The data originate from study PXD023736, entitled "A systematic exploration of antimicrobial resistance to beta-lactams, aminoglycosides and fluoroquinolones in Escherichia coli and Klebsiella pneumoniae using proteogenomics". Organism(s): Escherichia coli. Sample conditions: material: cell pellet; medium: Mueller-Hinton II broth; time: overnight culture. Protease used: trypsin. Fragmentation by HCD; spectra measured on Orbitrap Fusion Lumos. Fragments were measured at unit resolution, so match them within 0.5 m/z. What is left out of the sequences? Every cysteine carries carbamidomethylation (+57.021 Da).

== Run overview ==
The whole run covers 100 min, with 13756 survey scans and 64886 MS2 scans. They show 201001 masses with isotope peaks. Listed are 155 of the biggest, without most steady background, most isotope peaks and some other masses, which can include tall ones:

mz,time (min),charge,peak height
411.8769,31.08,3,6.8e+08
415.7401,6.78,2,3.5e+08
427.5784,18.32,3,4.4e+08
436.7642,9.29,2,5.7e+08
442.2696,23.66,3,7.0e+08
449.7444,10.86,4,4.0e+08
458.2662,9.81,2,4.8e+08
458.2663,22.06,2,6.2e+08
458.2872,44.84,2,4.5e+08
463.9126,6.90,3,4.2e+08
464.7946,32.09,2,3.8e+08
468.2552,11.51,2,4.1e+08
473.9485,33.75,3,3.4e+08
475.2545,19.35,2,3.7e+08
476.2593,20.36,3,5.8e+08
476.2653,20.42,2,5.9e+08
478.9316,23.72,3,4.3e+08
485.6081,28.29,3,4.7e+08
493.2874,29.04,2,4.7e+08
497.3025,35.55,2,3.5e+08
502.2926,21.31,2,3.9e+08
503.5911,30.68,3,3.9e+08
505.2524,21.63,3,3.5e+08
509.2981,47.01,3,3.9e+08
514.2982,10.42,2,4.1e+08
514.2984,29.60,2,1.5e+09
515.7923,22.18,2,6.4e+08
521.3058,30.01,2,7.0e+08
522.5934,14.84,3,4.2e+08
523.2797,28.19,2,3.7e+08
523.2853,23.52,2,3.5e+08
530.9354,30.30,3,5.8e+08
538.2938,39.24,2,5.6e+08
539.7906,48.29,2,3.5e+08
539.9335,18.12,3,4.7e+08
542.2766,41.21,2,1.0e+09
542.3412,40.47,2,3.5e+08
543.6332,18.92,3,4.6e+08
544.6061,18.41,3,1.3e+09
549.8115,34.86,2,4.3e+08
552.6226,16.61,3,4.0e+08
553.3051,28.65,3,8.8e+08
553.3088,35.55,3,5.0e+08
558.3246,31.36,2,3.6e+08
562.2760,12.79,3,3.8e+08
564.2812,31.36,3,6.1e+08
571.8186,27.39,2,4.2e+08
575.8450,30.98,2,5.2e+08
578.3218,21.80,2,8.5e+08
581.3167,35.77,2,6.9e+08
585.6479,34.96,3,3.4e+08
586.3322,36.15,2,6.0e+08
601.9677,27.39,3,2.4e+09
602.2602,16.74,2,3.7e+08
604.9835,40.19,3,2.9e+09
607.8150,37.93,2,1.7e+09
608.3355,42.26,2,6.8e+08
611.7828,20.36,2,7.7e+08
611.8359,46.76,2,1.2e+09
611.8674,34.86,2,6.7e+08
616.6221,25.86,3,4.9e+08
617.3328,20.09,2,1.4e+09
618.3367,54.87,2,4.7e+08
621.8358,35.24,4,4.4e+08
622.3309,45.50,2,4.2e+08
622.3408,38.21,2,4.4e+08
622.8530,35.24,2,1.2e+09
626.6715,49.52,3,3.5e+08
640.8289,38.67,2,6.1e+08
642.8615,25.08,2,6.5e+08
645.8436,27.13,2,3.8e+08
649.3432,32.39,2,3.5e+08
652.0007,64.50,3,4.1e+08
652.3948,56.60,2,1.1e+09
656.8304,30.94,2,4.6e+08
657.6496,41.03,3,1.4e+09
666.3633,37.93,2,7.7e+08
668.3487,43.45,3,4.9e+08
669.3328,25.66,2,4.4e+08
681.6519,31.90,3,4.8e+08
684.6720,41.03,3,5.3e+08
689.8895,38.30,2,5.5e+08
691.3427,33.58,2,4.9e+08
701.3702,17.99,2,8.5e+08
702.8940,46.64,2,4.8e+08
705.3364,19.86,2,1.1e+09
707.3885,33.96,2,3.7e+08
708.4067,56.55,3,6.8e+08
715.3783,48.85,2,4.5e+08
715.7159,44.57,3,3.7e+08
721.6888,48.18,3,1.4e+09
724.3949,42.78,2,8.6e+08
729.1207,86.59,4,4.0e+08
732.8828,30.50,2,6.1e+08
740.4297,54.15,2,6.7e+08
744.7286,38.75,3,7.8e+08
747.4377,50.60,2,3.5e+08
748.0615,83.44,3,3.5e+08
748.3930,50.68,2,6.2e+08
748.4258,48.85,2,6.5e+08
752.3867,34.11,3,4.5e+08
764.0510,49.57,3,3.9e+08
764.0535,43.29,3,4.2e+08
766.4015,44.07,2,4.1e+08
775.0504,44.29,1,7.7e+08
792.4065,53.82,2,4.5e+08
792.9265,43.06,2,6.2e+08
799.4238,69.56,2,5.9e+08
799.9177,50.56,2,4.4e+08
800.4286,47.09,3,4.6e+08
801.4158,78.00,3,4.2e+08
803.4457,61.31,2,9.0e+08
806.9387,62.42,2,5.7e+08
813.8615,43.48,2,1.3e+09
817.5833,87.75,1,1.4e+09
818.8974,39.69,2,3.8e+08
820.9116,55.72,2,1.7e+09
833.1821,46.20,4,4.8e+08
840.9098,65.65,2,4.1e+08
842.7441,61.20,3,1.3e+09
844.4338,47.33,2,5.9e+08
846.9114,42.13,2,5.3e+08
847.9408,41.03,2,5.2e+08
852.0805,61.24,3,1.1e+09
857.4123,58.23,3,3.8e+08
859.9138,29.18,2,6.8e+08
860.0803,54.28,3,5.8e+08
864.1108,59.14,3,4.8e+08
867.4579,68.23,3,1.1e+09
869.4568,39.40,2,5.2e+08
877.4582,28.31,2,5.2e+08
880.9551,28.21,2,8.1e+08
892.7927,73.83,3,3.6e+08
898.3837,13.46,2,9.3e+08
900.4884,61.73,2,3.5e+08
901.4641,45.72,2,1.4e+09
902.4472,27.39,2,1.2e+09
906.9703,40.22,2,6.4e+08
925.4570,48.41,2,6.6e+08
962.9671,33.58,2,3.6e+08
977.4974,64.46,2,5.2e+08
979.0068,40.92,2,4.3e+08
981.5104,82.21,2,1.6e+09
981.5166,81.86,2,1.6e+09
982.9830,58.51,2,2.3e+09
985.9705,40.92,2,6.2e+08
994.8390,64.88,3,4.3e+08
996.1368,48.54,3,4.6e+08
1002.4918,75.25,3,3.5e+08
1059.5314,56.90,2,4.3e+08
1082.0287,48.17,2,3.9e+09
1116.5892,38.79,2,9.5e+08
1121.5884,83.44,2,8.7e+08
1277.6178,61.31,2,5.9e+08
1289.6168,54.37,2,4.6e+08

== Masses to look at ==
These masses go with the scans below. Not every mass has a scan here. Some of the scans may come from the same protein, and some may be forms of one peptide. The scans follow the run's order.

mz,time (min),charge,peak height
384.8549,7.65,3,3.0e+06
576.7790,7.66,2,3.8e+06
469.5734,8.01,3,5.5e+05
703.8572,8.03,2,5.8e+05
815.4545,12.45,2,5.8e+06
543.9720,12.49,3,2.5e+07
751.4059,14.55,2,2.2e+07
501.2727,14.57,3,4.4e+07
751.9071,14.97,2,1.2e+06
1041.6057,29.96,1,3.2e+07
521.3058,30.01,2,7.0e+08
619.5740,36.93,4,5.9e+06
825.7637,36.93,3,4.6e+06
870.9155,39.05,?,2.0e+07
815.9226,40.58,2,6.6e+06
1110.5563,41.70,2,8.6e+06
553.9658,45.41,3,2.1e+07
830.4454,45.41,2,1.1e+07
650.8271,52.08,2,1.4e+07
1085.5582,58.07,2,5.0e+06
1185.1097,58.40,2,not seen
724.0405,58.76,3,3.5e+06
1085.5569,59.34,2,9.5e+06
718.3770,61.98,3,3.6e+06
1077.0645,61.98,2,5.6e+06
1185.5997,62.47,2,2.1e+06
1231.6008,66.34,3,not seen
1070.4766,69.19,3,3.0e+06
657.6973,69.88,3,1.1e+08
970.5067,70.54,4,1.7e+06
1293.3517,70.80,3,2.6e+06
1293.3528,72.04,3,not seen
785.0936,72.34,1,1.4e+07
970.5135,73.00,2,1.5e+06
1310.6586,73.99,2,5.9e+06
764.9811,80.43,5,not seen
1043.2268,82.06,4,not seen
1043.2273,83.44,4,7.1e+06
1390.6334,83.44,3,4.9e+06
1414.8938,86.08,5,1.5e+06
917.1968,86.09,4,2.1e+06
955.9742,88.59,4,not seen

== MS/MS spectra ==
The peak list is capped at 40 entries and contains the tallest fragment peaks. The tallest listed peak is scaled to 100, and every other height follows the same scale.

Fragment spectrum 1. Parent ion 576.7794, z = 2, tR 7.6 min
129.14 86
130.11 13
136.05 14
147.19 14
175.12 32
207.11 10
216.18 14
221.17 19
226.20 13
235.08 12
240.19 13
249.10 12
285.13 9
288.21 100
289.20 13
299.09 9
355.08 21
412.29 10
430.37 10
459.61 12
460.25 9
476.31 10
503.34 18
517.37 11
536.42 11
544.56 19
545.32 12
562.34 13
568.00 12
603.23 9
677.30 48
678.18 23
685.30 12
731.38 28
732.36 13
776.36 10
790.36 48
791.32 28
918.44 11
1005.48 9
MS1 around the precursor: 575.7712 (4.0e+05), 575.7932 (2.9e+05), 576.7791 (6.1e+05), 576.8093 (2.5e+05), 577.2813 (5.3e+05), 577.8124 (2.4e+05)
Call: M(+15.99)SKICNDLR
Estimated confidence: secure
Runners-up: none
Protein: Aspartate ammonia-lyase (aspA, Q8XDS0)
Labelled peaks: 175.12 = y1+ | 288.21 = y2+ | 517.37 = y4+ | 677.30 = y5+ | 790.36 = y6+ | 918.44 = y7+ | 1005.48 = y8+ | 503.34 = y8++ | 235.08 = b2+ | 476.31 = b4+ | 207.11 = a2+ | 568.00 = precursor-H2O++ | 678.18 = y5+ isotope | 791.32 = y6+ isotope

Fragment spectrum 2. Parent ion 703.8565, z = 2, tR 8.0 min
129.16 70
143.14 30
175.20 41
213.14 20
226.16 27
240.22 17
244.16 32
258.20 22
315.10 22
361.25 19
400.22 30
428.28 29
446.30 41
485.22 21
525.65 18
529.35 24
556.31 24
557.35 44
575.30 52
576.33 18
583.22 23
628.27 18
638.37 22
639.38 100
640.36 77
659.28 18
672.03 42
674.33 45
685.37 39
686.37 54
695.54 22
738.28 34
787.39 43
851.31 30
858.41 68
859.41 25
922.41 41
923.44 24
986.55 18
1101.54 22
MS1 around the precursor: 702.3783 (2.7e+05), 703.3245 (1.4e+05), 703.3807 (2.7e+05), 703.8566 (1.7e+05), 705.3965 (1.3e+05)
Call: AAVDKALSNNM(+15.99)TR
Estimated confidence: secure
Runners-up: none
Protein: Probable transcriptional regulatory protein YebC (yebC, P0A8A0)
Labelled peaks: 175.20 = y1+ | 738.28 = y6+ | 851.31 = y7+ | 922.41 = y8+ | 525.65 = y9++ | 583.22 = y10++ | 143.14 = b2+ | 485.22 = b5+ | 556.31 = b6+ | 258.20 = y2-H2O+ | 659.28 = y12-H2O++ | 923.44 = y8+ isotope

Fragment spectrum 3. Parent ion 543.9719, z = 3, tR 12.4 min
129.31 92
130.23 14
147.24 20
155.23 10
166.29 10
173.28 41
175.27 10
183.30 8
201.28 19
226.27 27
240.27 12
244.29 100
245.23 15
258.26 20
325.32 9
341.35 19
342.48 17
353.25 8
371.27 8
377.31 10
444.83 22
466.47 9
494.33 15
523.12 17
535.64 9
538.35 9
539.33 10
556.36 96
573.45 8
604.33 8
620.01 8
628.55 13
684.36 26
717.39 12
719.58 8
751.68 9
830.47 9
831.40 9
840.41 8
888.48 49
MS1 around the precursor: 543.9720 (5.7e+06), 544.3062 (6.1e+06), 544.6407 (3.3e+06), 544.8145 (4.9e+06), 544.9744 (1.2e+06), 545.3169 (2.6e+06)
Call: KAAAM(+15.99)ANKELQTIPK
Estimated confidence: secure
Runners-up: none
Protein: Aspartate ammonia-lyase (aspA, Q8XDS0)
Labelled peaks: 147.24 = y1+ | 244.29 = y2+ | 751.68 = y14++ | 466.47 = b9++ | 523.12 = b10++ | 129.31 = y1-H2O+ | 226.27 = y2-H2O+ | 183.30 = b2-NH3+ | 325.32 = b4-NH3+ | 628.55 = b12-H2O++ | 538.35 = precursor-H2O+++

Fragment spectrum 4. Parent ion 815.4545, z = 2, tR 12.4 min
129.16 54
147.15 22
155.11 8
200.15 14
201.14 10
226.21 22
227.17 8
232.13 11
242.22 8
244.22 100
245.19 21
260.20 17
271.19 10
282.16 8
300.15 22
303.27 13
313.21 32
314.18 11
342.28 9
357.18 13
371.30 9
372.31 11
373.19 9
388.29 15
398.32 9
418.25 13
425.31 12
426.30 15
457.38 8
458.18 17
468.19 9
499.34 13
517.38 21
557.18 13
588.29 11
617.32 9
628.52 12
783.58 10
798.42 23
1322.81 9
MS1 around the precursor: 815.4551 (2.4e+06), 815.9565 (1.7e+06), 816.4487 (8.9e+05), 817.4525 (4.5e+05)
Call: KAAAM(+15.99)ANKELQTIPK
Estimated confidence: secure
Runners-up: none
Protein: Aspartate ammonia-lyase (aspA, Q8XDS0)
Labelled peaks: 147.15 = y1+ | 244.22 = y2+ | 357.18 = y3+ | 458.18 = y4+ | 200.15 = b2+ | 271.19 = b3+ | 342.28 = b4+ | 129.16 = y1-H2O+ | 226.21 = y2-H2O+ | 457.38 = b9-H2O++

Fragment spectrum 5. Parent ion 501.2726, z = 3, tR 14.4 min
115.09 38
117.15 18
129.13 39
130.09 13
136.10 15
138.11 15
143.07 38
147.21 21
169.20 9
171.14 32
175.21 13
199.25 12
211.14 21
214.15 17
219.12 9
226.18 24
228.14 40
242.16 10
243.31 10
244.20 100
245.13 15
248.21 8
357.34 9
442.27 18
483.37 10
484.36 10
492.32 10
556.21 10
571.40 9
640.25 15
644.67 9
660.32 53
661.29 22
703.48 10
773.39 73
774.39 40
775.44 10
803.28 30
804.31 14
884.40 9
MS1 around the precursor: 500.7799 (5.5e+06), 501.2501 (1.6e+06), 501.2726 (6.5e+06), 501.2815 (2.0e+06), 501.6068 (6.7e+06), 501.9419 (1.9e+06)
Against scan 4, this peptide measures about 128.10 Da lighter. Shared peaks include that scan's y1+, y2+ and y3+. Shifted by that mass: that scan's b3+ to 143.07 (b2+ here), b4+ to 214.15 (b3+ here).
Call: AAAM(+15.99)ANKELQTIPK
Estimated confidence: secure
Runners-up: none
Protein: Aspartate ammonia-lyase (aspA, Q8XDS0)
Labelled peaks: 147.21 = y1+ | 244.20 = y2+ | 357.34 = y3+ | 571.40 = y10++ | 143.07 = b2+ | 214.15 = b3+ | 803.28 = b8+ | 129.13 = y1-H2O+ | 226.18 = y2-H2O+ | 115.09 = a2+ | 804.31 = b8+ isotope

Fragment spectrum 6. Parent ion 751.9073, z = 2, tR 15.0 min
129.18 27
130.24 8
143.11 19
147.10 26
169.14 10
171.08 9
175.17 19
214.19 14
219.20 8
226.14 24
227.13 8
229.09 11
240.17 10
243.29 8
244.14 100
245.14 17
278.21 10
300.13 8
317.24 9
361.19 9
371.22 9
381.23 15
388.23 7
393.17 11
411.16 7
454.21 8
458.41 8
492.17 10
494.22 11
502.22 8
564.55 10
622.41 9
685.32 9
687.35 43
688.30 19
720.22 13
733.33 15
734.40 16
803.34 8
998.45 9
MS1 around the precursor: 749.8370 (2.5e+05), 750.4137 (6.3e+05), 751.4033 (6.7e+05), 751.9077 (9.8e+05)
Call: AAAM(+15.99)ANKELQTIPK as its M+1 isotope
Estimated confidence: secure
Runners-up: none
Protein: Aspartate ammonia-lyase (aspA, Q8XDS0)
Labelled peaks: 147.10 = y1+ | 244.14 = y2+ | 458.41 = y4+ | 143.11 = b2+ | 214.19 = b3+ | 361.19 = b4+ | 803.34 = b8+ | 129.18 = y1-H2O+ | 226.14 = y2-H2O+

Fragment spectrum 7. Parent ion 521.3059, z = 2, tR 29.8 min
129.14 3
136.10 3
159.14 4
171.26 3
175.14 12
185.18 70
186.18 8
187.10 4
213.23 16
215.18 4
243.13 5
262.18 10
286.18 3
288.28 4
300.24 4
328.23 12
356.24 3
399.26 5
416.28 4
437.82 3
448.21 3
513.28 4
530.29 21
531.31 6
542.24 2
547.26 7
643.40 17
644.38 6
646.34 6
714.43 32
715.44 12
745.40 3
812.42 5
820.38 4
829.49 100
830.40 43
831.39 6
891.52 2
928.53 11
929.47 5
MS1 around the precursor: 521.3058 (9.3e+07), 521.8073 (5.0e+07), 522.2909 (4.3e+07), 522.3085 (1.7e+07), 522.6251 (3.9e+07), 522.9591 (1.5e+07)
Call: LVDAINQLR
Estimated confidence: secure
Runners-up: none
Protein: Aspartate ammonia-lyase (aspA, Q8XDS0)
Labelled peaks: 175.14 = y1+ | 288.28 = y2+ | 416.28 = y3+ | 530.29 = y4+ | 643.40 = y5+ | 714.43 = y6+ | 829.49 = y7+ | 928.53 = y8+ | 213.23 = b2+ | 328.23 = b3+ | 513.28 = y4-NH3+ | 812.42 = y7-NH3+ | 185.18 = a2+ | 300.24 = a3+ | 531.31 = y4+ isotope | 644.38 = y5+ isotope | 715.44 = y6+ isotope | 830.40 = y7+ isotope | 929.47 = y8+ isotope

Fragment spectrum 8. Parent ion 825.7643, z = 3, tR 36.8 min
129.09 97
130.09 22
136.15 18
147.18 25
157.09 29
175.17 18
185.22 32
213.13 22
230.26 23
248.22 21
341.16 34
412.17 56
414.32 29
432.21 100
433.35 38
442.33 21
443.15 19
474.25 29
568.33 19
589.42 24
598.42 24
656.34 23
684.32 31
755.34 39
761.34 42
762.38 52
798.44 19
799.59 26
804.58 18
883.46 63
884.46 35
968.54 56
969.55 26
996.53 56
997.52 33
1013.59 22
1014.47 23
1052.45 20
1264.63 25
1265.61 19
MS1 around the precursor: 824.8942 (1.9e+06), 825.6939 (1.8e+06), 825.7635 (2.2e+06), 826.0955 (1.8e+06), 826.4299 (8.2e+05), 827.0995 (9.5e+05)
Call: VRDALEAAGLKADSAEVSM(+15.99)IPSTK
Estimated confidence: secure
Runners-up: none
Protein: Probable transcriptional regulatory protein YebC (yebC, P0A8A0)
Labelled peaks: 147.18 = y1+ | 248.22 = y2+ | 432.21 = y4+ | 684.32 = b6+ | 755.34 = b7+ | 883.46 = b9+ | 996.53 = b10+ | 598.42 = b12++ | 799.59 = b16++ | 761.34 = y7-H2O+ | 762.38 = y7-NH3+ | 1013.59 = b20-H2O++ | 798.44 = a8+ | 968.54 = a10+ | 129.09 = y1-H2O+ or b2++ | 442.33 = b9++ or b4+ | 656.34 = a6+ or b13++ | 433.35 = y4+ isotope | 884.46 = b9+ isotope | 997.52 = b10+ isotope

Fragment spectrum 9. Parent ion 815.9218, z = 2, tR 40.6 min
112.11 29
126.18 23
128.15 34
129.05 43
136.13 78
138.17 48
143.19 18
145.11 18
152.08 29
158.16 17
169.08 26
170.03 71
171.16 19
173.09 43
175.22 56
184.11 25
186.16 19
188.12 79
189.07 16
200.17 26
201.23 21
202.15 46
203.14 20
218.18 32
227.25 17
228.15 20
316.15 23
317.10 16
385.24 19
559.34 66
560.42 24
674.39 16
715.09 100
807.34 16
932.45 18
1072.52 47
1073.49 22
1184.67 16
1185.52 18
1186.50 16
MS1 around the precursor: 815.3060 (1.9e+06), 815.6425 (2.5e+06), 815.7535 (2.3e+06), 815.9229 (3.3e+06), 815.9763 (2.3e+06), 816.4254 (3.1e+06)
Call: SN(+0.98)NIRIEEDLLGTR
Estimated confidence: favoured
Runners-up: SNN(+0.98)IRIEEDLLGTR - outside chance
Too few site-determining ions to place the modification firmly.
Protein: Aspartate ammonia-lyase (aspA, Q8XDS0)
Labelled peaks, assuming the first: 175.22 = y1+ | 559.34 = y5+ | 674.39 = y6+ | 932.45 = y8+ | 715.09 = y12++ | 1072.52 = b9+ | 1185.52 = b10+ | 158.16 = y1-NH3+ | 316.15 = y3-NH3+ | 1184.67 = y10-NH3+ | 186.16 = b2-NH3+ | 560.42 = y5+ isotope | 1073.49 = b9+ isotope | 1186.50 = b10+ isotope

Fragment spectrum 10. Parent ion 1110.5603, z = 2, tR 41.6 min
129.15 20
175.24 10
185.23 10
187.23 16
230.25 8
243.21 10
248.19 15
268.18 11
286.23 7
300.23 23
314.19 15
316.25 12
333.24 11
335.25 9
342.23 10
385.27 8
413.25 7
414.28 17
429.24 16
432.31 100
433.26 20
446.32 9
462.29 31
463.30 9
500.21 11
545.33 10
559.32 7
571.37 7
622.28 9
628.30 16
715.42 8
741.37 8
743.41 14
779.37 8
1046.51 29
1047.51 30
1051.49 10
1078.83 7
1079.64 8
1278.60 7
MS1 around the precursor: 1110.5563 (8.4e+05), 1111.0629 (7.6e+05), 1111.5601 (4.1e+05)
Against scan 8, this peptide measures about 255.17 Da lighter. The peaks in common include that scan's y2+ and y4+. Shifted by that mass: scan 8's b6+ to 429.24 (b4+ here), b7+ to 500.21 (b5+ here), b9+ to 628.30 (b7+ here), b10+ to 741.37 (b8+ here).
Call: DALEAAGLKADSAEVSM(+15.99)IPSTK
Estimated confidence: secure
Runners-up: none
Protein: Probable transcriptional regulatory protein YebC (yebC, P0A8A0)
Labelled peaks: 248.19 = y2+ | 335.25 = y3+ | 432.31 = y4+ | 545.33 = y5+ | 779.37 = y7+ | 187.23 = b2+ | 300.23 = b3+ | 429.24 = b4+ | 500.21 = b5+ | 571.37 = b6+ | 628.30 = b7+ | 741.37 = b8+ | 129.15 = y1-H2O+ | 230.25 = y2-H2O+ | 414.28 = y4-H2O+ | 433.26 = y4+ isotope

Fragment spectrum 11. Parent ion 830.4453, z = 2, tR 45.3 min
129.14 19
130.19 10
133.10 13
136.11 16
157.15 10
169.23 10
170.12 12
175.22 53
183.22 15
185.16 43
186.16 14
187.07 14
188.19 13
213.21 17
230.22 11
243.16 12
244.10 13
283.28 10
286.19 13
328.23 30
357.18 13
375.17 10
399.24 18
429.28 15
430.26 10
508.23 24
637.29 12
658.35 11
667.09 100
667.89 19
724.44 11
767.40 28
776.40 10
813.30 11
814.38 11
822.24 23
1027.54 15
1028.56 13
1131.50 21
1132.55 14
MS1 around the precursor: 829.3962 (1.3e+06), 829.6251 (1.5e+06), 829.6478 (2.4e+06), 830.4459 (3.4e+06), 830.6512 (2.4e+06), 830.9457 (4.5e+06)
Compared with scan 7, this peptide measures about 618.28 Da heavier. The peaks in common include scan 7's b2+, b3+ and y1+.
Call: LVDAINQLREGFER
Estimated confidence: probable
Runners-up: none
Protein: Aspartate ammonia-lyase (aspA, Q8XDS0)
Labelled peaks: 175.22 = y1+ | 508.23 = y4+ | 637.29 = y5+ | 667.09 = y11++ | 724.44 = y12++ | 213.21 = b2+ | 328.23 = b3+ | 399.24 = b4+ | 157.15 = y1-H2O+ | 286.19 = y2-H2O+ | 776.40 = y6-NH3+ | 185.16 = a2+

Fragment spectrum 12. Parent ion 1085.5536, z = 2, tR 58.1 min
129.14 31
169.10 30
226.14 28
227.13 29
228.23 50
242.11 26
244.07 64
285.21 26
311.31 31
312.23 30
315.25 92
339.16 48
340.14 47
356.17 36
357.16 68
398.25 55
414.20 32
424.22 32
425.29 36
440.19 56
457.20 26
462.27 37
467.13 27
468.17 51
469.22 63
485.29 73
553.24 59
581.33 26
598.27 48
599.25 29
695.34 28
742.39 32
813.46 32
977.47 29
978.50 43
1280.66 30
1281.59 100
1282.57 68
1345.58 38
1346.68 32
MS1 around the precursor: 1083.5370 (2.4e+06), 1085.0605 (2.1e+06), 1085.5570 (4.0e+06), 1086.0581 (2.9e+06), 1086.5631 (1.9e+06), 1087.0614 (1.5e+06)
Call: AGLNEINLPELQ(+0.98)AGSSIM(+15.99)PAK
Estimated confidence: favoured
Runners-up: none
Protein: Aspartate ammonia-lyase (aspA, Q8XDS0), if the peptide is right
Labelled peaks: 315.25 = y3+ | 462.27 = y4+ | 1345.58 = y13+ | 242.11 = b3+ | 356.17 = b4+ | 485.29 = b5+ | 598.27 = b6+ | 339.16 = b4-NH3+ | 467.13 = b5-H2O+ | 468.17 = b5-NH3+ | 581.33 = b6-NH3+ | 695.34 = b7-NH3+ | 457.20 = a5+ | 129.14 = b2+ or y1-H2O+ | 1346.68 = y13+ isotope

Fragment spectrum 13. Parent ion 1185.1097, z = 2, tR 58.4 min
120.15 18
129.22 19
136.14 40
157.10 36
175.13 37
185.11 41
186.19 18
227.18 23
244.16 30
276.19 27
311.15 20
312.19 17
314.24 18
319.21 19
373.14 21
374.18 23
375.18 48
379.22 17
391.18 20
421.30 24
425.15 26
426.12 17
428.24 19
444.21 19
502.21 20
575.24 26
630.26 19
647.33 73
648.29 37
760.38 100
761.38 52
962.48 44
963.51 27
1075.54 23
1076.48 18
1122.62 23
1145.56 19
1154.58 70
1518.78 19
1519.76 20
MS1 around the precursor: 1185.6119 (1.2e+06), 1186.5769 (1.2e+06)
Call: AIENFYISNNKISDIPEFVR
Estimated confidence: secure
Runners-up: none
Protein: Aspartate ammonia-lyase (aspA, Q8XDS0)
Labelled peaks: 175.13 = y1+ | 421.30 = y3+ | 647.33 = y5+ | 760.38 = y6+ | 962.48 = y8+ | 1075.54 = y9+ | 1518.78 = y13+ | 185.11 = b2+ | 314.24 = b3+ | 428.24 = b4+ | 575.24 = b5+ | 630.26 = y5-NH3+ | 157.10 = a2+ or y1-H2O+ | 120.15 = Imm-F | 136.14 = Imm-Y | 648.29 = y5+ isotope | 761.38 = y6+ isotope | 963.51 = y8+ isotope | 1076.48 = y9+ isotope | 1519.76 = y13+ isotope

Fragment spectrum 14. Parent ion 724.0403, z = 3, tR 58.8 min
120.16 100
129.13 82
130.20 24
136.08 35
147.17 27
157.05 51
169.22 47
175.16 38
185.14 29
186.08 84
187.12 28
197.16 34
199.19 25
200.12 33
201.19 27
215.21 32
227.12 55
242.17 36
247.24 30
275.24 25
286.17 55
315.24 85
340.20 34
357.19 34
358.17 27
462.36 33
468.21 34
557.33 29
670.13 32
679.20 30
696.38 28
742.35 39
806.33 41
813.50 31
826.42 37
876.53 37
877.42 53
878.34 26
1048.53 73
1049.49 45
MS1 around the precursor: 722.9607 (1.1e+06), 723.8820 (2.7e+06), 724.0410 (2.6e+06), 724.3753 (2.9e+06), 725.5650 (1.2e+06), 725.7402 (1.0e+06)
Call: AGLN(+0.98)EINLPELQAGSSIM(+15.99)PAK
Estimated confidence: favoured
Runners-up: AGLNEIN(+0.98)LPELQAGSSIM(+15.99)PAK - outside chance
Too few site-determining ions to place the modification firmly.
Protein: Aspartate ammonia-lyase (aspA, Q8XDS0)
Labelled peaks, assuming the first: 147.17 = y1+ | 315.24 = y3+ | 462.36 = y4+ | 806.33 = y8+ | 877.42 = y9+ | 129.13 = b2+ | 242.17 = b3+ | 357.19 = b4+ | 826.42 = b8+ | 200.12 = y2-H2O+ | 557.33 = y5-H2O+ | 340.20 = b4-NH3+ | 468.21 = b5-H2O+ | 696.38 = b7-NH3+ | 878.34 = y9+ isotope

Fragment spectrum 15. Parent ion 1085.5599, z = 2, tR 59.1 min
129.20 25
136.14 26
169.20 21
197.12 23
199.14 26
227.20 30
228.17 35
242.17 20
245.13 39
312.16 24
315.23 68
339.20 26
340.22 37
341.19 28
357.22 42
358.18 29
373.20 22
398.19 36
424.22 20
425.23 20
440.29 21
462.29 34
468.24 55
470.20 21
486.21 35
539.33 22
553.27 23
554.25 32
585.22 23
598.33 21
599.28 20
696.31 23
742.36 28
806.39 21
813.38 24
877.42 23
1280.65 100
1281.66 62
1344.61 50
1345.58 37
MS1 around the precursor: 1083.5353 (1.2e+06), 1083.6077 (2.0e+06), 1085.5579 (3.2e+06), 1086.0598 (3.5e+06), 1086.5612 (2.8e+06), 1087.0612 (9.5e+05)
Call: AGLN(+0.98)EINLPELQAGSSIM(+15.99)PAK
Estimated confidence: secure
Runners-up: none
Protein: Aspartate ammonia-lyase (aspA, Q8XDS0)
Labelled peaks: 315.23 = y3+ | 462.29 = y4+ | 806.39 = y8+ | 877.42 = y9+ | 1344.61 = y13+ | 242.17 = b3+ | 357.22 = b4+ | 486.21 = b5+ | 339.20 = b4-H2O+ | 340.22 = b4-NH3+ | 468.24 = b5-H2O+ | 696.31 = b7-NH3+ | 129.20 = b2+ or y1-H2O+ | 1345.58 = y13+ isotope

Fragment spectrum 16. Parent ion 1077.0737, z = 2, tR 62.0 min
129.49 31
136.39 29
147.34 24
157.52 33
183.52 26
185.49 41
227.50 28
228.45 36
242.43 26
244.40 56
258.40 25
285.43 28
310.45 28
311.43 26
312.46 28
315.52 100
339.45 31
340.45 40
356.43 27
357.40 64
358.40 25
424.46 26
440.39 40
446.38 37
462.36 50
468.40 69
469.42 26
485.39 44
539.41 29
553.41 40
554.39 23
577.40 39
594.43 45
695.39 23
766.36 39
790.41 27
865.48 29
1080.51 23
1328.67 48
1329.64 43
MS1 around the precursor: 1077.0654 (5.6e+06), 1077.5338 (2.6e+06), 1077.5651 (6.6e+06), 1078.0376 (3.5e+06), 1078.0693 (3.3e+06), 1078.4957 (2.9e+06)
Call: AGLNEINLPELQAGSSIMPAK
Estimated confidence: probable
Runners-up: none
Protein: Aspartate ammonia-lyase (aspA, Q8XDS0)
Labelled peaks: 147.34 = y1+ | 315.52 = y3+ | 446.38 = y4+ | 790.41 = y8+ | 1328.67 = y13+ | 242.43 = b3+ | 356.43 = b4+ | 485.39 = b5+ | 468.40 = b5-NH3+ | 695.39 = b7-NH3+ | 469.42 = b5-NH3+ isotope | 1329.64 = y13+ isotope

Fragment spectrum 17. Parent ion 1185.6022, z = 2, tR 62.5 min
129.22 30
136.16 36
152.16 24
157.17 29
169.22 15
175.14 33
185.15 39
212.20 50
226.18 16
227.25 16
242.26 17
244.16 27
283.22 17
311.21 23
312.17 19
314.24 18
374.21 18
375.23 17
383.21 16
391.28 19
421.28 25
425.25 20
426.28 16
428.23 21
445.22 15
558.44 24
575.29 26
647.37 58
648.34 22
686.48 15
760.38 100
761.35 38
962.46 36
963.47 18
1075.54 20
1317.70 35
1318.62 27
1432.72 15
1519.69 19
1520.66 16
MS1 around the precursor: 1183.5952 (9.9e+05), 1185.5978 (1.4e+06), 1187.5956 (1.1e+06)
Against scan 13, this peptide measures about 0.99 Da heavier. Shared peaks include scan 13's b4+, b5+, y1+, y3+, y5+, y6+, y8+ and y9+.
Call: AIENFYISN(+0.98)NKISDIPEFVR
Estimated confidence: favoured
Runners-up: AIENFYISNN(+0.98)KISDIPEFVR - outside chance
Too few site-determining ions to place the modification firmly.
Protein: Aspartate ammonia-lyase (aspA, Q8XDS0)
Labelled peaks, assuming the first: 175.14 = y1+ | 421.28 = y3+ | 647.37 = y5+ | 760.38 = y6+ | 962.46 = y8+ | 1075.54 = y9+ | 1317.70 = y11+ | 1432.72 = y12+ | 1519.69 = y13+ | 185.15 = b2+ | 314.24 = b3+ | 428.23 = b4+ | 575.29 = b5+ | 157.17 = a2+ | 136.16 = Imm-Y | 648.34 = y5+ isotope | 761.35 = y6+ isotope | 963.47 = y8+ isotope | 1318.62 = y11+ isotope | 1520.66 = y13+ isotope

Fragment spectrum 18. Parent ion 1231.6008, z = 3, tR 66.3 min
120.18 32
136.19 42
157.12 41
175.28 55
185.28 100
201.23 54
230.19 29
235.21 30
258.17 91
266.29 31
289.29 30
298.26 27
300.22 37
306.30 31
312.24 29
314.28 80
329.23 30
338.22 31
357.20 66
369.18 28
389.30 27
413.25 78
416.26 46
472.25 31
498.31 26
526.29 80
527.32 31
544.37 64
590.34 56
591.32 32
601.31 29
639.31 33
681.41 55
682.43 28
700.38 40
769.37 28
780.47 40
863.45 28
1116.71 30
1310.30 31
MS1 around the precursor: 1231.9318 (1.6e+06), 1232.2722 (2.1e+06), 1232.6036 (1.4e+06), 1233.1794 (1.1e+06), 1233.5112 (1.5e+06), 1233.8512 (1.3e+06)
Call: LAEVTGFPCVPAEDLIEATSDCGAYVM(+15.99)VHGALKR
Estimated confidence: probable
Runners-up: none
Protein: Aspartate ammonia-lyase (aspA, Q8XDS0)
Labelled peaks: 175.28 = y1+ | 416.26 = y3+ | 544.37 = y5+ | 681.41 = y6+ | 780.47 = y7+ | 1310.30 = y24++ | 185.28 = b2+ | 314.28 = b3+ | 413.25 = b4+ | 526.29 = y5-H2O+ | 700.38 = b7-H2O+ | 157.12 = a2+ or y1-H2O+ | 120.18 = Imm-F | 136.19 = Imm-Y | 527.32 = y5-H2O+ isotope | 682.43 = y6+ isotope

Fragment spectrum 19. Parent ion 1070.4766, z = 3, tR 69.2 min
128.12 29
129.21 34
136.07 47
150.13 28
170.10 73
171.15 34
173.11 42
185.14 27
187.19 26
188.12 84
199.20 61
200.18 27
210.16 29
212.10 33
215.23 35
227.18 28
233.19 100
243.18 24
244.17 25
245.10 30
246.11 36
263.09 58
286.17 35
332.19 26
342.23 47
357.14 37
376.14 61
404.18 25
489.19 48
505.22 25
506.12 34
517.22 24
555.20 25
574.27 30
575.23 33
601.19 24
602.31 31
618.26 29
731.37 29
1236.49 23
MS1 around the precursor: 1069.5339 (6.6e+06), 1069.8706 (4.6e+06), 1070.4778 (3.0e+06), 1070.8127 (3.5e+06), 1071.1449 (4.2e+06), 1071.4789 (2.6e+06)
Call: LIDM(+15.99)LEDCDDVQEVYHNGEISDEVAATL
Estimated confidence: probable
Runners-up: none
Protein: Probable transcriptional regulatory protein YebC (yebC, P0A8A0)
Labelled peaks: 233.19 = y2+ | 227.18 = b2+ | 342.23 = b3+ | 489.19 = b4+ | 245.10 = b4++ | 602.31 = b5+ | 731.37 = b6+ | 1236.49 = b10+ | 286.17 = y3-H2O+ | 210.16 = b2-NH3+ | 199.20 = a2+ | 136.07 = Imm-Y

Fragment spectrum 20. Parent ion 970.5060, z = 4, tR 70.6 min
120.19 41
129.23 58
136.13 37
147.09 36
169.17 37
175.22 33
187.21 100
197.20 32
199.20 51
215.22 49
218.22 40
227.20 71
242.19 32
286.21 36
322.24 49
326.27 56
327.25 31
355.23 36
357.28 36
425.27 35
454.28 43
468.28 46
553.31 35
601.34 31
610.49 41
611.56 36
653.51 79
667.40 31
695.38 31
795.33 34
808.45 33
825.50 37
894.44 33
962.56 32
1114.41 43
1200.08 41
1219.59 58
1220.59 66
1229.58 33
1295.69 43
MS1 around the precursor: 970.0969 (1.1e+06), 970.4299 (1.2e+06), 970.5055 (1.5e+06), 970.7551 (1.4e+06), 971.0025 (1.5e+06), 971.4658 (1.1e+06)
Call: AGLNEINLPELQAGSSIM(+15.99)PAKVNPVVPEVVNQVCFK as its M+1 isotope
Estimated confidence: outside chance
Runners-up: AGLN(+0.98)EINLPELQAGSSIM(+15.99)PAKVNPVVPEVVNQVCFK - outside chance; AGLNEINLPELQ(+0.98)AGSSIM(+15.99)PAKVNPVVPEVVNQVCFK - outside chance; AGLNEIN(+0.98)LPELQAGSSIM(+15.99)PAKVNPVVPEVVNQVCFK - outside chance
A deamidated peptide is hard to tell from a heavier isotope of the unmodified one.
Protein: Aspartate ammonia-lyase (aspA, Q8XDS0), if the peptide is right
Labelled peaks, assuming the first: 147.09 = y1+ | 454.28 = y3+ | 553.31 = y4+ | 795.33 = y6+ | 894.44 = y7+ | 1219.59 = y10+ | 610.49 = y10++ | 1229.58 = y22++ | 242.19 = b3+ | 825.50 = b8+ | 129.23 = b2+ or y1-H2O+ | 120.19 = Imm-F

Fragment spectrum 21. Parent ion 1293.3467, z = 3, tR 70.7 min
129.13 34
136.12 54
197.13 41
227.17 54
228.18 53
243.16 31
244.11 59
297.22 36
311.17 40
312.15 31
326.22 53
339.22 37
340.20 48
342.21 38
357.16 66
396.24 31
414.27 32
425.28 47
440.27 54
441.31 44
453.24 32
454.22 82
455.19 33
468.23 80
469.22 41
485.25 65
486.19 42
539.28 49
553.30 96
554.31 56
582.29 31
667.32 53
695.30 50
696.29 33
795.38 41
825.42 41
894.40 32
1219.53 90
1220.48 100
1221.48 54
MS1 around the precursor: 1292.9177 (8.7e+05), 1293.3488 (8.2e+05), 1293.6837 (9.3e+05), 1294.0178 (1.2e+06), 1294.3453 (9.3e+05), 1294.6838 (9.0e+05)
Call: AGLNEINLPELQAGSSIM(+15.99)PAKVNPVVPEVVNQVCFK
Estimated confidence: uncertain
Runners-up: none
Protein: Aspartate ammonia-lyase (aspA, Q8XDS0), if the peptide is right
Labelled peaks: 454.22 = y3+ | 553.30 = y4+ | 795.38 = y6+ | 894.40 = y7+ | 1219.53 = y10+ | 485.25 = b5+ | 825.42 = b8+ | 468.23 = b5-NH3+ | 129.13 = b2+ or y1-H2O+ | 455.19 = y3+ isotope

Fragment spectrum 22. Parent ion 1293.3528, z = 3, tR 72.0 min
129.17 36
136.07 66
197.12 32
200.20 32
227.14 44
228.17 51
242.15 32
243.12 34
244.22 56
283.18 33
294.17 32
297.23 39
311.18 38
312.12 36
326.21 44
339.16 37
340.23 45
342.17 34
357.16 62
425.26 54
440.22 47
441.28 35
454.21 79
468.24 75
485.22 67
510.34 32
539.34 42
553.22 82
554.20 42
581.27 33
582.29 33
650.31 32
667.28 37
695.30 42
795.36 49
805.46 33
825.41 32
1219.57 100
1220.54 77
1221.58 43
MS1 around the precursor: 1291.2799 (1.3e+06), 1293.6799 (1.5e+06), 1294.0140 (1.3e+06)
Call: AGLNEINLPELQAGSSIM(+15.99)PAKVNPVVPEVVNQVCFK
Estimated confidence: probable
Runners-up: none
Protein: Aspartate ammonia-lyase (aspA, Q8XDS0)
Labelled peaks: 294.17 = y2+ | 454.21 = y3+ | 553.22 = y4+ | 795.36 = y6+ | 1219.57 = y10+ | 242.15 = b3+ | 485.22 = b5+ | 825.41 = b8+ | 339.16 = b4-NH3+ | 129.17 = b2+ or y1-H2O+ | 1220.54 = y10+ isotope

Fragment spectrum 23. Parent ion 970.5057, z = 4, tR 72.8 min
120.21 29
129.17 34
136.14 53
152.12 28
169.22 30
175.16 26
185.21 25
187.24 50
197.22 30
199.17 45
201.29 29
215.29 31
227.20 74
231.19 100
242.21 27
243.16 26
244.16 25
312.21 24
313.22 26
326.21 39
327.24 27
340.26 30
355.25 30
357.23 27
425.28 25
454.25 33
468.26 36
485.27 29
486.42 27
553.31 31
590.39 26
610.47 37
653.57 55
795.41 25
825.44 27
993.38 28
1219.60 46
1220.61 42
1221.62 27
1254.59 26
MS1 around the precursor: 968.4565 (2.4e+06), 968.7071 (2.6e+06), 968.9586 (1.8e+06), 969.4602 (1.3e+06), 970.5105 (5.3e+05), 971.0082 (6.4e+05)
Call: AGLNEINLPELQAGSSIM(+15.99)PAKVN(+0.98)PVVPEVVNQVCFK
Estimated confidence: outside chance
Runners-up: AGLNEINLPELQ(+0.98)AGSSIM(+15.99)PAKVNPVVPEVVNQVCFK - outside chance; AGLNEINLPELQAGSSIM(+15.99)PAKVNPVVPEVVNQVCFK as its M+1 isotope - outside chance; AGLNEIN(+0.98)LPELQAGSSIM(+15.99)PAKVNPVVPEVVNQVCFK - outside chance
Protein: Aspartate ammonia-lyase (aspA, Q8XDS0), if the peptide is right
Labelled peaks, assuming the first: 454.25 = y3+ | 553.31 = y4+ | 795.41 = y6+ | 1219.60 = y10+ | 610.47 = y10++ | 242.21 = b3+ | 485.27 = b5+ | 825.44 = b8+ | 468.26 = b5-NH3+ | 129.17 = b2+ or y1-H2O+ | 120.21 = Imm-F | 1220.61 = y10+ isotope

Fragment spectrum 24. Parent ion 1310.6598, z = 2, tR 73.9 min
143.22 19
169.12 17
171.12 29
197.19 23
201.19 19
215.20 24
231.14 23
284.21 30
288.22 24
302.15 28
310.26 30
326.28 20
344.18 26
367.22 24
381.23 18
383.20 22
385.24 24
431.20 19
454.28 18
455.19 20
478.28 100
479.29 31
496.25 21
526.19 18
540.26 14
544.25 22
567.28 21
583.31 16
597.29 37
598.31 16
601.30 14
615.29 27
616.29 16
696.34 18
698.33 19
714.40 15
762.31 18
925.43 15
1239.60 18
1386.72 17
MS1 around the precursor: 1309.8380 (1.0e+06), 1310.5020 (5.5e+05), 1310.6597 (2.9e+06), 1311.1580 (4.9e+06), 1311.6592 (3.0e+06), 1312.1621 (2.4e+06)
Call: GLLTEAELDDIFSVQNLM(+15.99)HPAYK
Estimated confidence: probable
Runners-up: none
Protein: Aspartate ammonia-lyase (aspA, Q8XDS0)
Labelled peaks: 310.26 = y2+ | 381.23 = y3+ | 478.28 = y4+ | 615.29 = y5+ | 762.31 = y6+ | 171.12 = b2+ | 284.21 = b3+ | 385.24 = b4+ | 714.40 = b7+ | 597.29 = y5-H2O+ | 367.22 = b4-H2O+ | 496.25 = b5-H2O+ | 567.28 = b6-H2O+ | 696.34 = b7-H2O+ | 925.43 = b9-NH3+ | 1386.72 = b13-H2O+ | 143.22 = a2+ | 479.29 = y4+ isotope

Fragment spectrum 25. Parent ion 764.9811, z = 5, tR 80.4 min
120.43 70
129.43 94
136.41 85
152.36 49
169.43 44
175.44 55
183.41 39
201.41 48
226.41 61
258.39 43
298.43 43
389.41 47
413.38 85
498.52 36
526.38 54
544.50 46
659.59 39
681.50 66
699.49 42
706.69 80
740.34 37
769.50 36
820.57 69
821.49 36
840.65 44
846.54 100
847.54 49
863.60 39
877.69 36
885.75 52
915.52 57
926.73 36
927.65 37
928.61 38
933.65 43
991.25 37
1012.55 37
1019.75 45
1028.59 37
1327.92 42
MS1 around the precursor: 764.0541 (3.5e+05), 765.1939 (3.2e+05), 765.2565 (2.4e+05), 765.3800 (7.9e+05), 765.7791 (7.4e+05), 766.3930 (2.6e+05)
Against scan 18, the neutral mass is about 128.09 Da heavier. Shared peaks include that scan's y1+, y5+ and y6+.
Call: KLAEVTGFPCVPAEDLIEATSDCGAYVM(+15.99)VHGALKR
Estimated confidence: probable
Runners-up: none
Protein: Aspartate ammonia-lyase (aspA, Q8XDS0)
Labelled peaks: 175.44 = y1+ | 152.36 = y2++ | 544.50 = y5+ | 681.50 = y6+ | 927.65 = y8+ | 659.59 = y12++ | 840.65 = y15++ | 926.73 = y17++ | 991.25 = y18++ | 699.49 = b7+ | 846.54 = b8+ | 526.38 = y5-H2O+ | 120.43 = Imm-F | 136.41 = Imm-Y | 847.54 = b8+ isotope

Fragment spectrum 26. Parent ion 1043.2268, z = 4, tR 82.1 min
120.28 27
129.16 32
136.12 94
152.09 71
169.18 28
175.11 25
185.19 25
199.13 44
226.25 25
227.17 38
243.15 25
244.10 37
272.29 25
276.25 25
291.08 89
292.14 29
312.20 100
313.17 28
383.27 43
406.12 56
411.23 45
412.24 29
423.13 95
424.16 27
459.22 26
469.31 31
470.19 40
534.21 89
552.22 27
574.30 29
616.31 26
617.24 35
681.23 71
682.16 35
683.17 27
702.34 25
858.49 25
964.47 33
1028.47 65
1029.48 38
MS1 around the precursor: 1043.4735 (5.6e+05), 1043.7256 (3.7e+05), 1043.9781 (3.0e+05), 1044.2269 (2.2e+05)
Call: CM(+15.99)DQFPVDVYQGGAGTSVNMNTNEVLANIGLELM(+15.99)GHQK
Estimated confidence: uncertain
Runners-up: none
Protein: Aspartate ammonia-lyase (aspA, Q8XDS0), if the peptide is right
Labelled peaks: 469.31 = y4+ | 616.31 = y5+ | 858.49 = y7+ | 1028.47 = y9+ | 423.13 = b3+ | 276.25 = b4++ | 129.16 = y1-H2O+ | 120.28 = Imm-F | 136.12 = Imm-Y | 424.16 = b3+ isotope | 1029.48 = y9+ isotope

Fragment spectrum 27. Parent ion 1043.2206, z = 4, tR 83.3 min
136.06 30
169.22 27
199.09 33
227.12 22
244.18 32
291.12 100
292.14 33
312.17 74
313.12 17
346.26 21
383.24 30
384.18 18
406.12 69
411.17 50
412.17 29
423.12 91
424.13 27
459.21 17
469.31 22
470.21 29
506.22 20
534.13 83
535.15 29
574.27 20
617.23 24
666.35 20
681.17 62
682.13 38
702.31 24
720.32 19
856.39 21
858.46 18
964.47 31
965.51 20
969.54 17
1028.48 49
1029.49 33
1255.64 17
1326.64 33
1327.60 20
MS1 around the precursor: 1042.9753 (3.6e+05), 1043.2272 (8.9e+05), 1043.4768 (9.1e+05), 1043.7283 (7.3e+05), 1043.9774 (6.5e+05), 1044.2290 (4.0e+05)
Call: CMDQFPVDVYQGGAGTSVNM(+15.99)NTNEVLANIGLELM(+15.99)GHQK
Estimated confidence: uncertain
Runners-up: CM(+15.99)DQFPVDVYQGGAGTSVNMNTNEVLANIGLELM(+15.99)GHQK - uncertain
Too few site-determining ions to place the modification firmly.
Protein: Aspartate ammonia-lyase (aspA, Q8XDS0)
Labelled peaks, assuming the first: 412.17 = y3+ | 469.31 = y4+ | 858.46 = y7+ | 1028.48 = y9+ | 1255.64 = y11+ | 1326.64 = y12+ | 720.32 = y13++ | 136.06 = Imm-Y | 1029.49 = y9+ isotope | 1327.60 = y12+ isotope

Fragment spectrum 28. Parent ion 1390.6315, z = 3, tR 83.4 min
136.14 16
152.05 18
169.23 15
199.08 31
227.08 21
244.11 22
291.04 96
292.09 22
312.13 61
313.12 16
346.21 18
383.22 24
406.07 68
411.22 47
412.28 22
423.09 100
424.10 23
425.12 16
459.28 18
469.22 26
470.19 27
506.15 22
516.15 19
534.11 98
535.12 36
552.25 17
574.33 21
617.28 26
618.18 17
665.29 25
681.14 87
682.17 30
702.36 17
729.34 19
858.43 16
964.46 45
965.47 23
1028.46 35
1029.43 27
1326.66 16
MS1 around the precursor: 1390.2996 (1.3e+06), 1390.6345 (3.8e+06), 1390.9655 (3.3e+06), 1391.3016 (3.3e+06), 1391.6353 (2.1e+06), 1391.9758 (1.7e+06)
Call: CMDQFPVDVYQGGAGTSVNM(+15.99)NTNEVLANIGLELM(+15.99)GHQK
Estimated confidence: uncertain
Runners-up: CM(+15.99)DQFPVDVYQGGAGTSVNMNTNEVLANIGLELM(+15.99)GHQK - outside chance
Too few site-determining ions to place the modification firmly.
Protein: Aspartate ammonia-lyase (aspA, Q8XDS0), if the peptide is right
Labelled peaks, assuming the first: 469.22 = y4+ | 729.34 = y6+ | 858.43 = y7+ | 1028.46 = y9+ | 1326.66 = y12+ | 136.14 = Imm-Y | 1029.43 = y9+ isotope

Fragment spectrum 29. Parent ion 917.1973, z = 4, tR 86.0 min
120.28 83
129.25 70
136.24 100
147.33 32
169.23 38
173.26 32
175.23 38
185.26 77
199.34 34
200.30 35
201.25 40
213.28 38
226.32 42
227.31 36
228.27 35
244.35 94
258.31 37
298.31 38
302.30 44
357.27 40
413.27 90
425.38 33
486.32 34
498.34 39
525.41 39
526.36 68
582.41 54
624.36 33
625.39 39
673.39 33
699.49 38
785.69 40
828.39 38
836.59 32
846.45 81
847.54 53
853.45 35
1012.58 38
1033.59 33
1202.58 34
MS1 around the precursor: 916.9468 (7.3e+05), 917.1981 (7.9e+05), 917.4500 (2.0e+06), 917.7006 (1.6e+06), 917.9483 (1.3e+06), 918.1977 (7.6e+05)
Call: KLAEVTGFPCVPAEDLIEATSDCGAYVM(+15.99)VHGALK as its M+1 isotope
Estimated confidence: uncertain
Runners-up: none
Protein: Aspartate ammonia-lyase (aspA, Q8XDS0), if the peptide is right
Labelled peaks: 147.33 = y1+ | 525.41 = y5+ | 624.36 = y6+ | 1033.59 = y9+ | 699.49 = b7+ | 846.45 = b8+ | 1202.58 = b11+ | 129.25 = y1-H2O+ | 120.28 = Imm-F | 136.24 = Imm-Y | 847.54 = b8+ isotope

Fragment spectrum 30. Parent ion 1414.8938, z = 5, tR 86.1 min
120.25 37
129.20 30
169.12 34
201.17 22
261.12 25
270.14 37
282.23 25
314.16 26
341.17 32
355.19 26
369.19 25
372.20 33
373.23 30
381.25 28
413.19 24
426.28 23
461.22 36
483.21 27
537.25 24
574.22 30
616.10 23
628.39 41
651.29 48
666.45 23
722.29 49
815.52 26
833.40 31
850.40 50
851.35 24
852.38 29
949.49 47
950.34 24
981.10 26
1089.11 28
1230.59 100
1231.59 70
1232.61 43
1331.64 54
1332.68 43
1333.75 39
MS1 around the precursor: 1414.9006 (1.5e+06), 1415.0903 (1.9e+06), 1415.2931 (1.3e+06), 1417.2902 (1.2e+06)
Call: no confident match

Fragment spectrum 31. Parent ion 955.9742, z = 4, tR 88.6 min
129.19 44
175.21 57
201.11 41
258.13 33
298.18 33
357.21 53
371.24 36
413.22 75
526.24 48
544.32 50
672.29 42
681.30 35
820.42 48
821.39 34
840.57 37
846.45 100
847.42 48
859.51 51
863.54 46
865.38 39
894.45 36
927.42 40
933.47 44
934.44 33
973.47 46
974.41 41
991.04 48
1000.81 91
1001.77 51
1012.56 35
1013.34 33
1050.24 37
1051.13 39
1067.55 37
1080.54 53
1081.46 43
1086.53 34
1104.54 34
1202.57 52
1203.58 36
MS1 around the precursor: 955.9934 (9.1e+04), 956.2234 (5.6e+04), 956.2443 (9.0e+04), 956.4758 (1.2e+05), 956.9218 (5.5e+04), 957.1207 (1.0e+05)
Same neutral mass as scan 25, at another charge, but 8 min later. Shared peaks include scan 25's b8+, y1+, y5+, y6+, y8+ and y18++.
Call: KLAEVTGFPCVPAEDLIEATSDCGAYVM(+15.99)VHGALKR
Estimated confidence: probable
Runners-up: none
Protein: Aspartate ammonia-lyase (aspA, Q8XDS0)
Labelled peaks: 175.21 = y1+ | 544.32 = y5+ | 681.30 = y6+ | 927.42 = y8+ | 991.04 = y18++ | 1104.54 = y20++ | 846.45 = b8+ | 1202.57 = b11+ | 1086.53 = b10-NH3+ | 847.42 = b8+ isotope | 1203.58 = b11+ isotope

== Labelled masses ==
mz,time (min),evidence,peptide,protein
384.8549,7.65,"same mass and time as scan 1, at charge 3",M(+15.99)SKICNDLR,aspA
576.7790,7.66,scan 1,M(+15.99)SKICNDLR,aspA
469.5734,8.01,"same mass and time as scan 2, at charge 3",AAVDKALSNNM(+15.99)TR,yebC
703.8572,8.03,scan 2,AAVDKALSNNM(+15.99)TR,yebC
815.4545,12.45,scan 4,KAAAM(+15.99)ANKELQTIPK,aspA
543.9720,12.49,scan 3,KAAAM(+15.99)ANKELQTIPK,aspA
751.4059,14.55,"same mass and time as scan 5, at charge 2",AAAM(+15.99)ANKELQTIPK,aspA
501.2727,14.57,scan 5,AAAM(+15.99)ANKELQTIPK,aspA
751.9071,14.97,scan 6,AAAM(+15.99)ANKELQTIPK as its M+1 isotope,aspA
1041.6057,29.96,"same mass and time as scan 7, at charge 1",LVDAINQLR,aspA
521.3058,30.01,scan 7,LVDAINQLR,aspA
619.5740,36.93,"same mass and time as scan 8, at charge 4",VRDALEAAGLKADSAEVSM(+15.99)IPSTK,yebC
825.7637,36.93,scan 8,VRDALEAAGLKADSAEVSM(+15.99)IPSTK,yebC
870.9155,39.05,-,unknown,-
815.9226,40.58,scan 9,SN(+0.98)NIRIEEDLLGTR (site uncertain),aspA
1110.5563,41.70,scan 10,DALEAAGLKADSAEVSM(+15.99)IPSTK,yebC
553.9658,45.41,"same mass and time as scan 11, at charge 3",LVDAINQLREGFER,aspA
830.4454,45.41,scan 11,LVDAINQLREGFER,aspA
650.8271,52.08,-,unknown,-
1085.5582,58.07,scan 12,AGLNEINLPELQ(+0.98)AGSSIM(+15.99)PAK (uncertain),"aspA, if the peptide is right"
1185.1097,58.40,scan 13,AIENFYISNNKISDIPEFVR,aspA
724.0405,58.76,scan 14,AGLN(+0.98)EINLPELQAGSSIM(+15.99)PAK (site uncertain),aspA
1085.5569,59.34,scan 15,AGLN(+0.98)EINLPELQAGSSIM(+15.99)PAK,aspA
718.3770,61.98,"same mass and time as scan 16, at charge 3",AGLNEINLPELQAGSSIMPAK,aspA
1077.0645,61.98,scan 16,AGLNEINLPELQAGSSIMPAK,aspA
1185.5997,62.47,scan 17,AIENFYISN(+0.98)NKISDIPEFVR (site uncertain),aspA
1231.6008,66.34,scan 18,LAEVTGFPCVPAEDLIEATSDCGAYVM(+15.99)VHGALKR,aspA
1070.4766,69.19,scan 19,LIDM(+15.99)LEDCDDVQEVYHNGEISDEVAATL,yebC
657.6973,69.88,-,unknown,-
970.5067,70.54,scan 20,AGLNEINLPELQAGSSIM(+15.99)PAKVNPVVPEVVNQVCFK as its M+1 isotope (only a guess),"aspA, if the peptide is right"
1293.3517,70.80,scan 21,AGLNEINLPELQAGSSIM(+15.99)PAKVNPVVPEVVNQVCFK (uncertain),"aspA, if the peptide is right"
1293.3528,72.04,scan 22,AGLNEINLPELQAGSSIM(+15.99)PAKVNPVVPEVVNQVCFK,aspA
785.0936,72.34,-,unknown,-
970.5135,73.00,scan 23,AGLNEINLPELQAGSSIM(+15.99)PAKVN(+0.98)PVVPEVVNQVCFK (only a guess),"aspA, if the peptide is right"
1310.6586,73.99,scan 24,GLLTEAELDDIFSVQNLM(+15.99)HPAYK,aspA
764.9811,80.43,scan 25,KLAEVTGFPCVPAEDLIEATSDCGAYVM(+15.99)VHGALKR,aspA
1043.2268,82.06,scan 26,CM(+15.99)DQFPVDVYQGGAGTSVNMNTNEVLANIGLELM(+15.99)GHQK (uncertain),"aspA, if the peptide is right"
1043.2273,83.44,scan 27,CMDQFPVDVYQGGAGTSVNM(+15.99)NTNEVLANIGLELM(+15.99)GHQK (site uncertain),aspA
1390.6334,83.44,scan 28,CMDQFPVDVYQGGAGTSVNM(+15.99)NTNEVLANIGLELM(+15.99)GHQK (uncertain),"aspA, if the peptide is right"
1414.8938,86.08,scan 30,unknown,-
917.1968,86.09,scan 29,KLAEVTGFPCVPAEDLIEATSDCGAYVM(+15.99)VHGALK as its M+1 isotope (uncertain),"aspA, if the peptide is right"
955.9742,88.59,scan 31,KLAEVTGFPCVPAEDLIEATSDCGAYVM(+15.99)VHGALKR,aspA

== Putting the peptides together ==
- Scans 1, 3, 4, 5, 6, 7, 9, 11, 13, 14, 15, 16, 17, 18, 22, 24, 25, 27 and 31: 13 peptides of Aspartate ammonia-lyase (aspA, Q8XDS0). These scans cover residues 2-15, 30-49, 56-70, 89-126, 163-176, 252-286, 291-299, 307-342 and 446-468 of its 478 residues. Scans 12, 20, 21, 23, 26, 28 and 29 may belong here too.
- Scans 2, 8, 10 and 19: 4 peptides of Probable transcriptional regulatory protein YebC (yebC, P0A8A0). These scans cover residues 51-63, 182-205 and 219-246 of its 246 residues.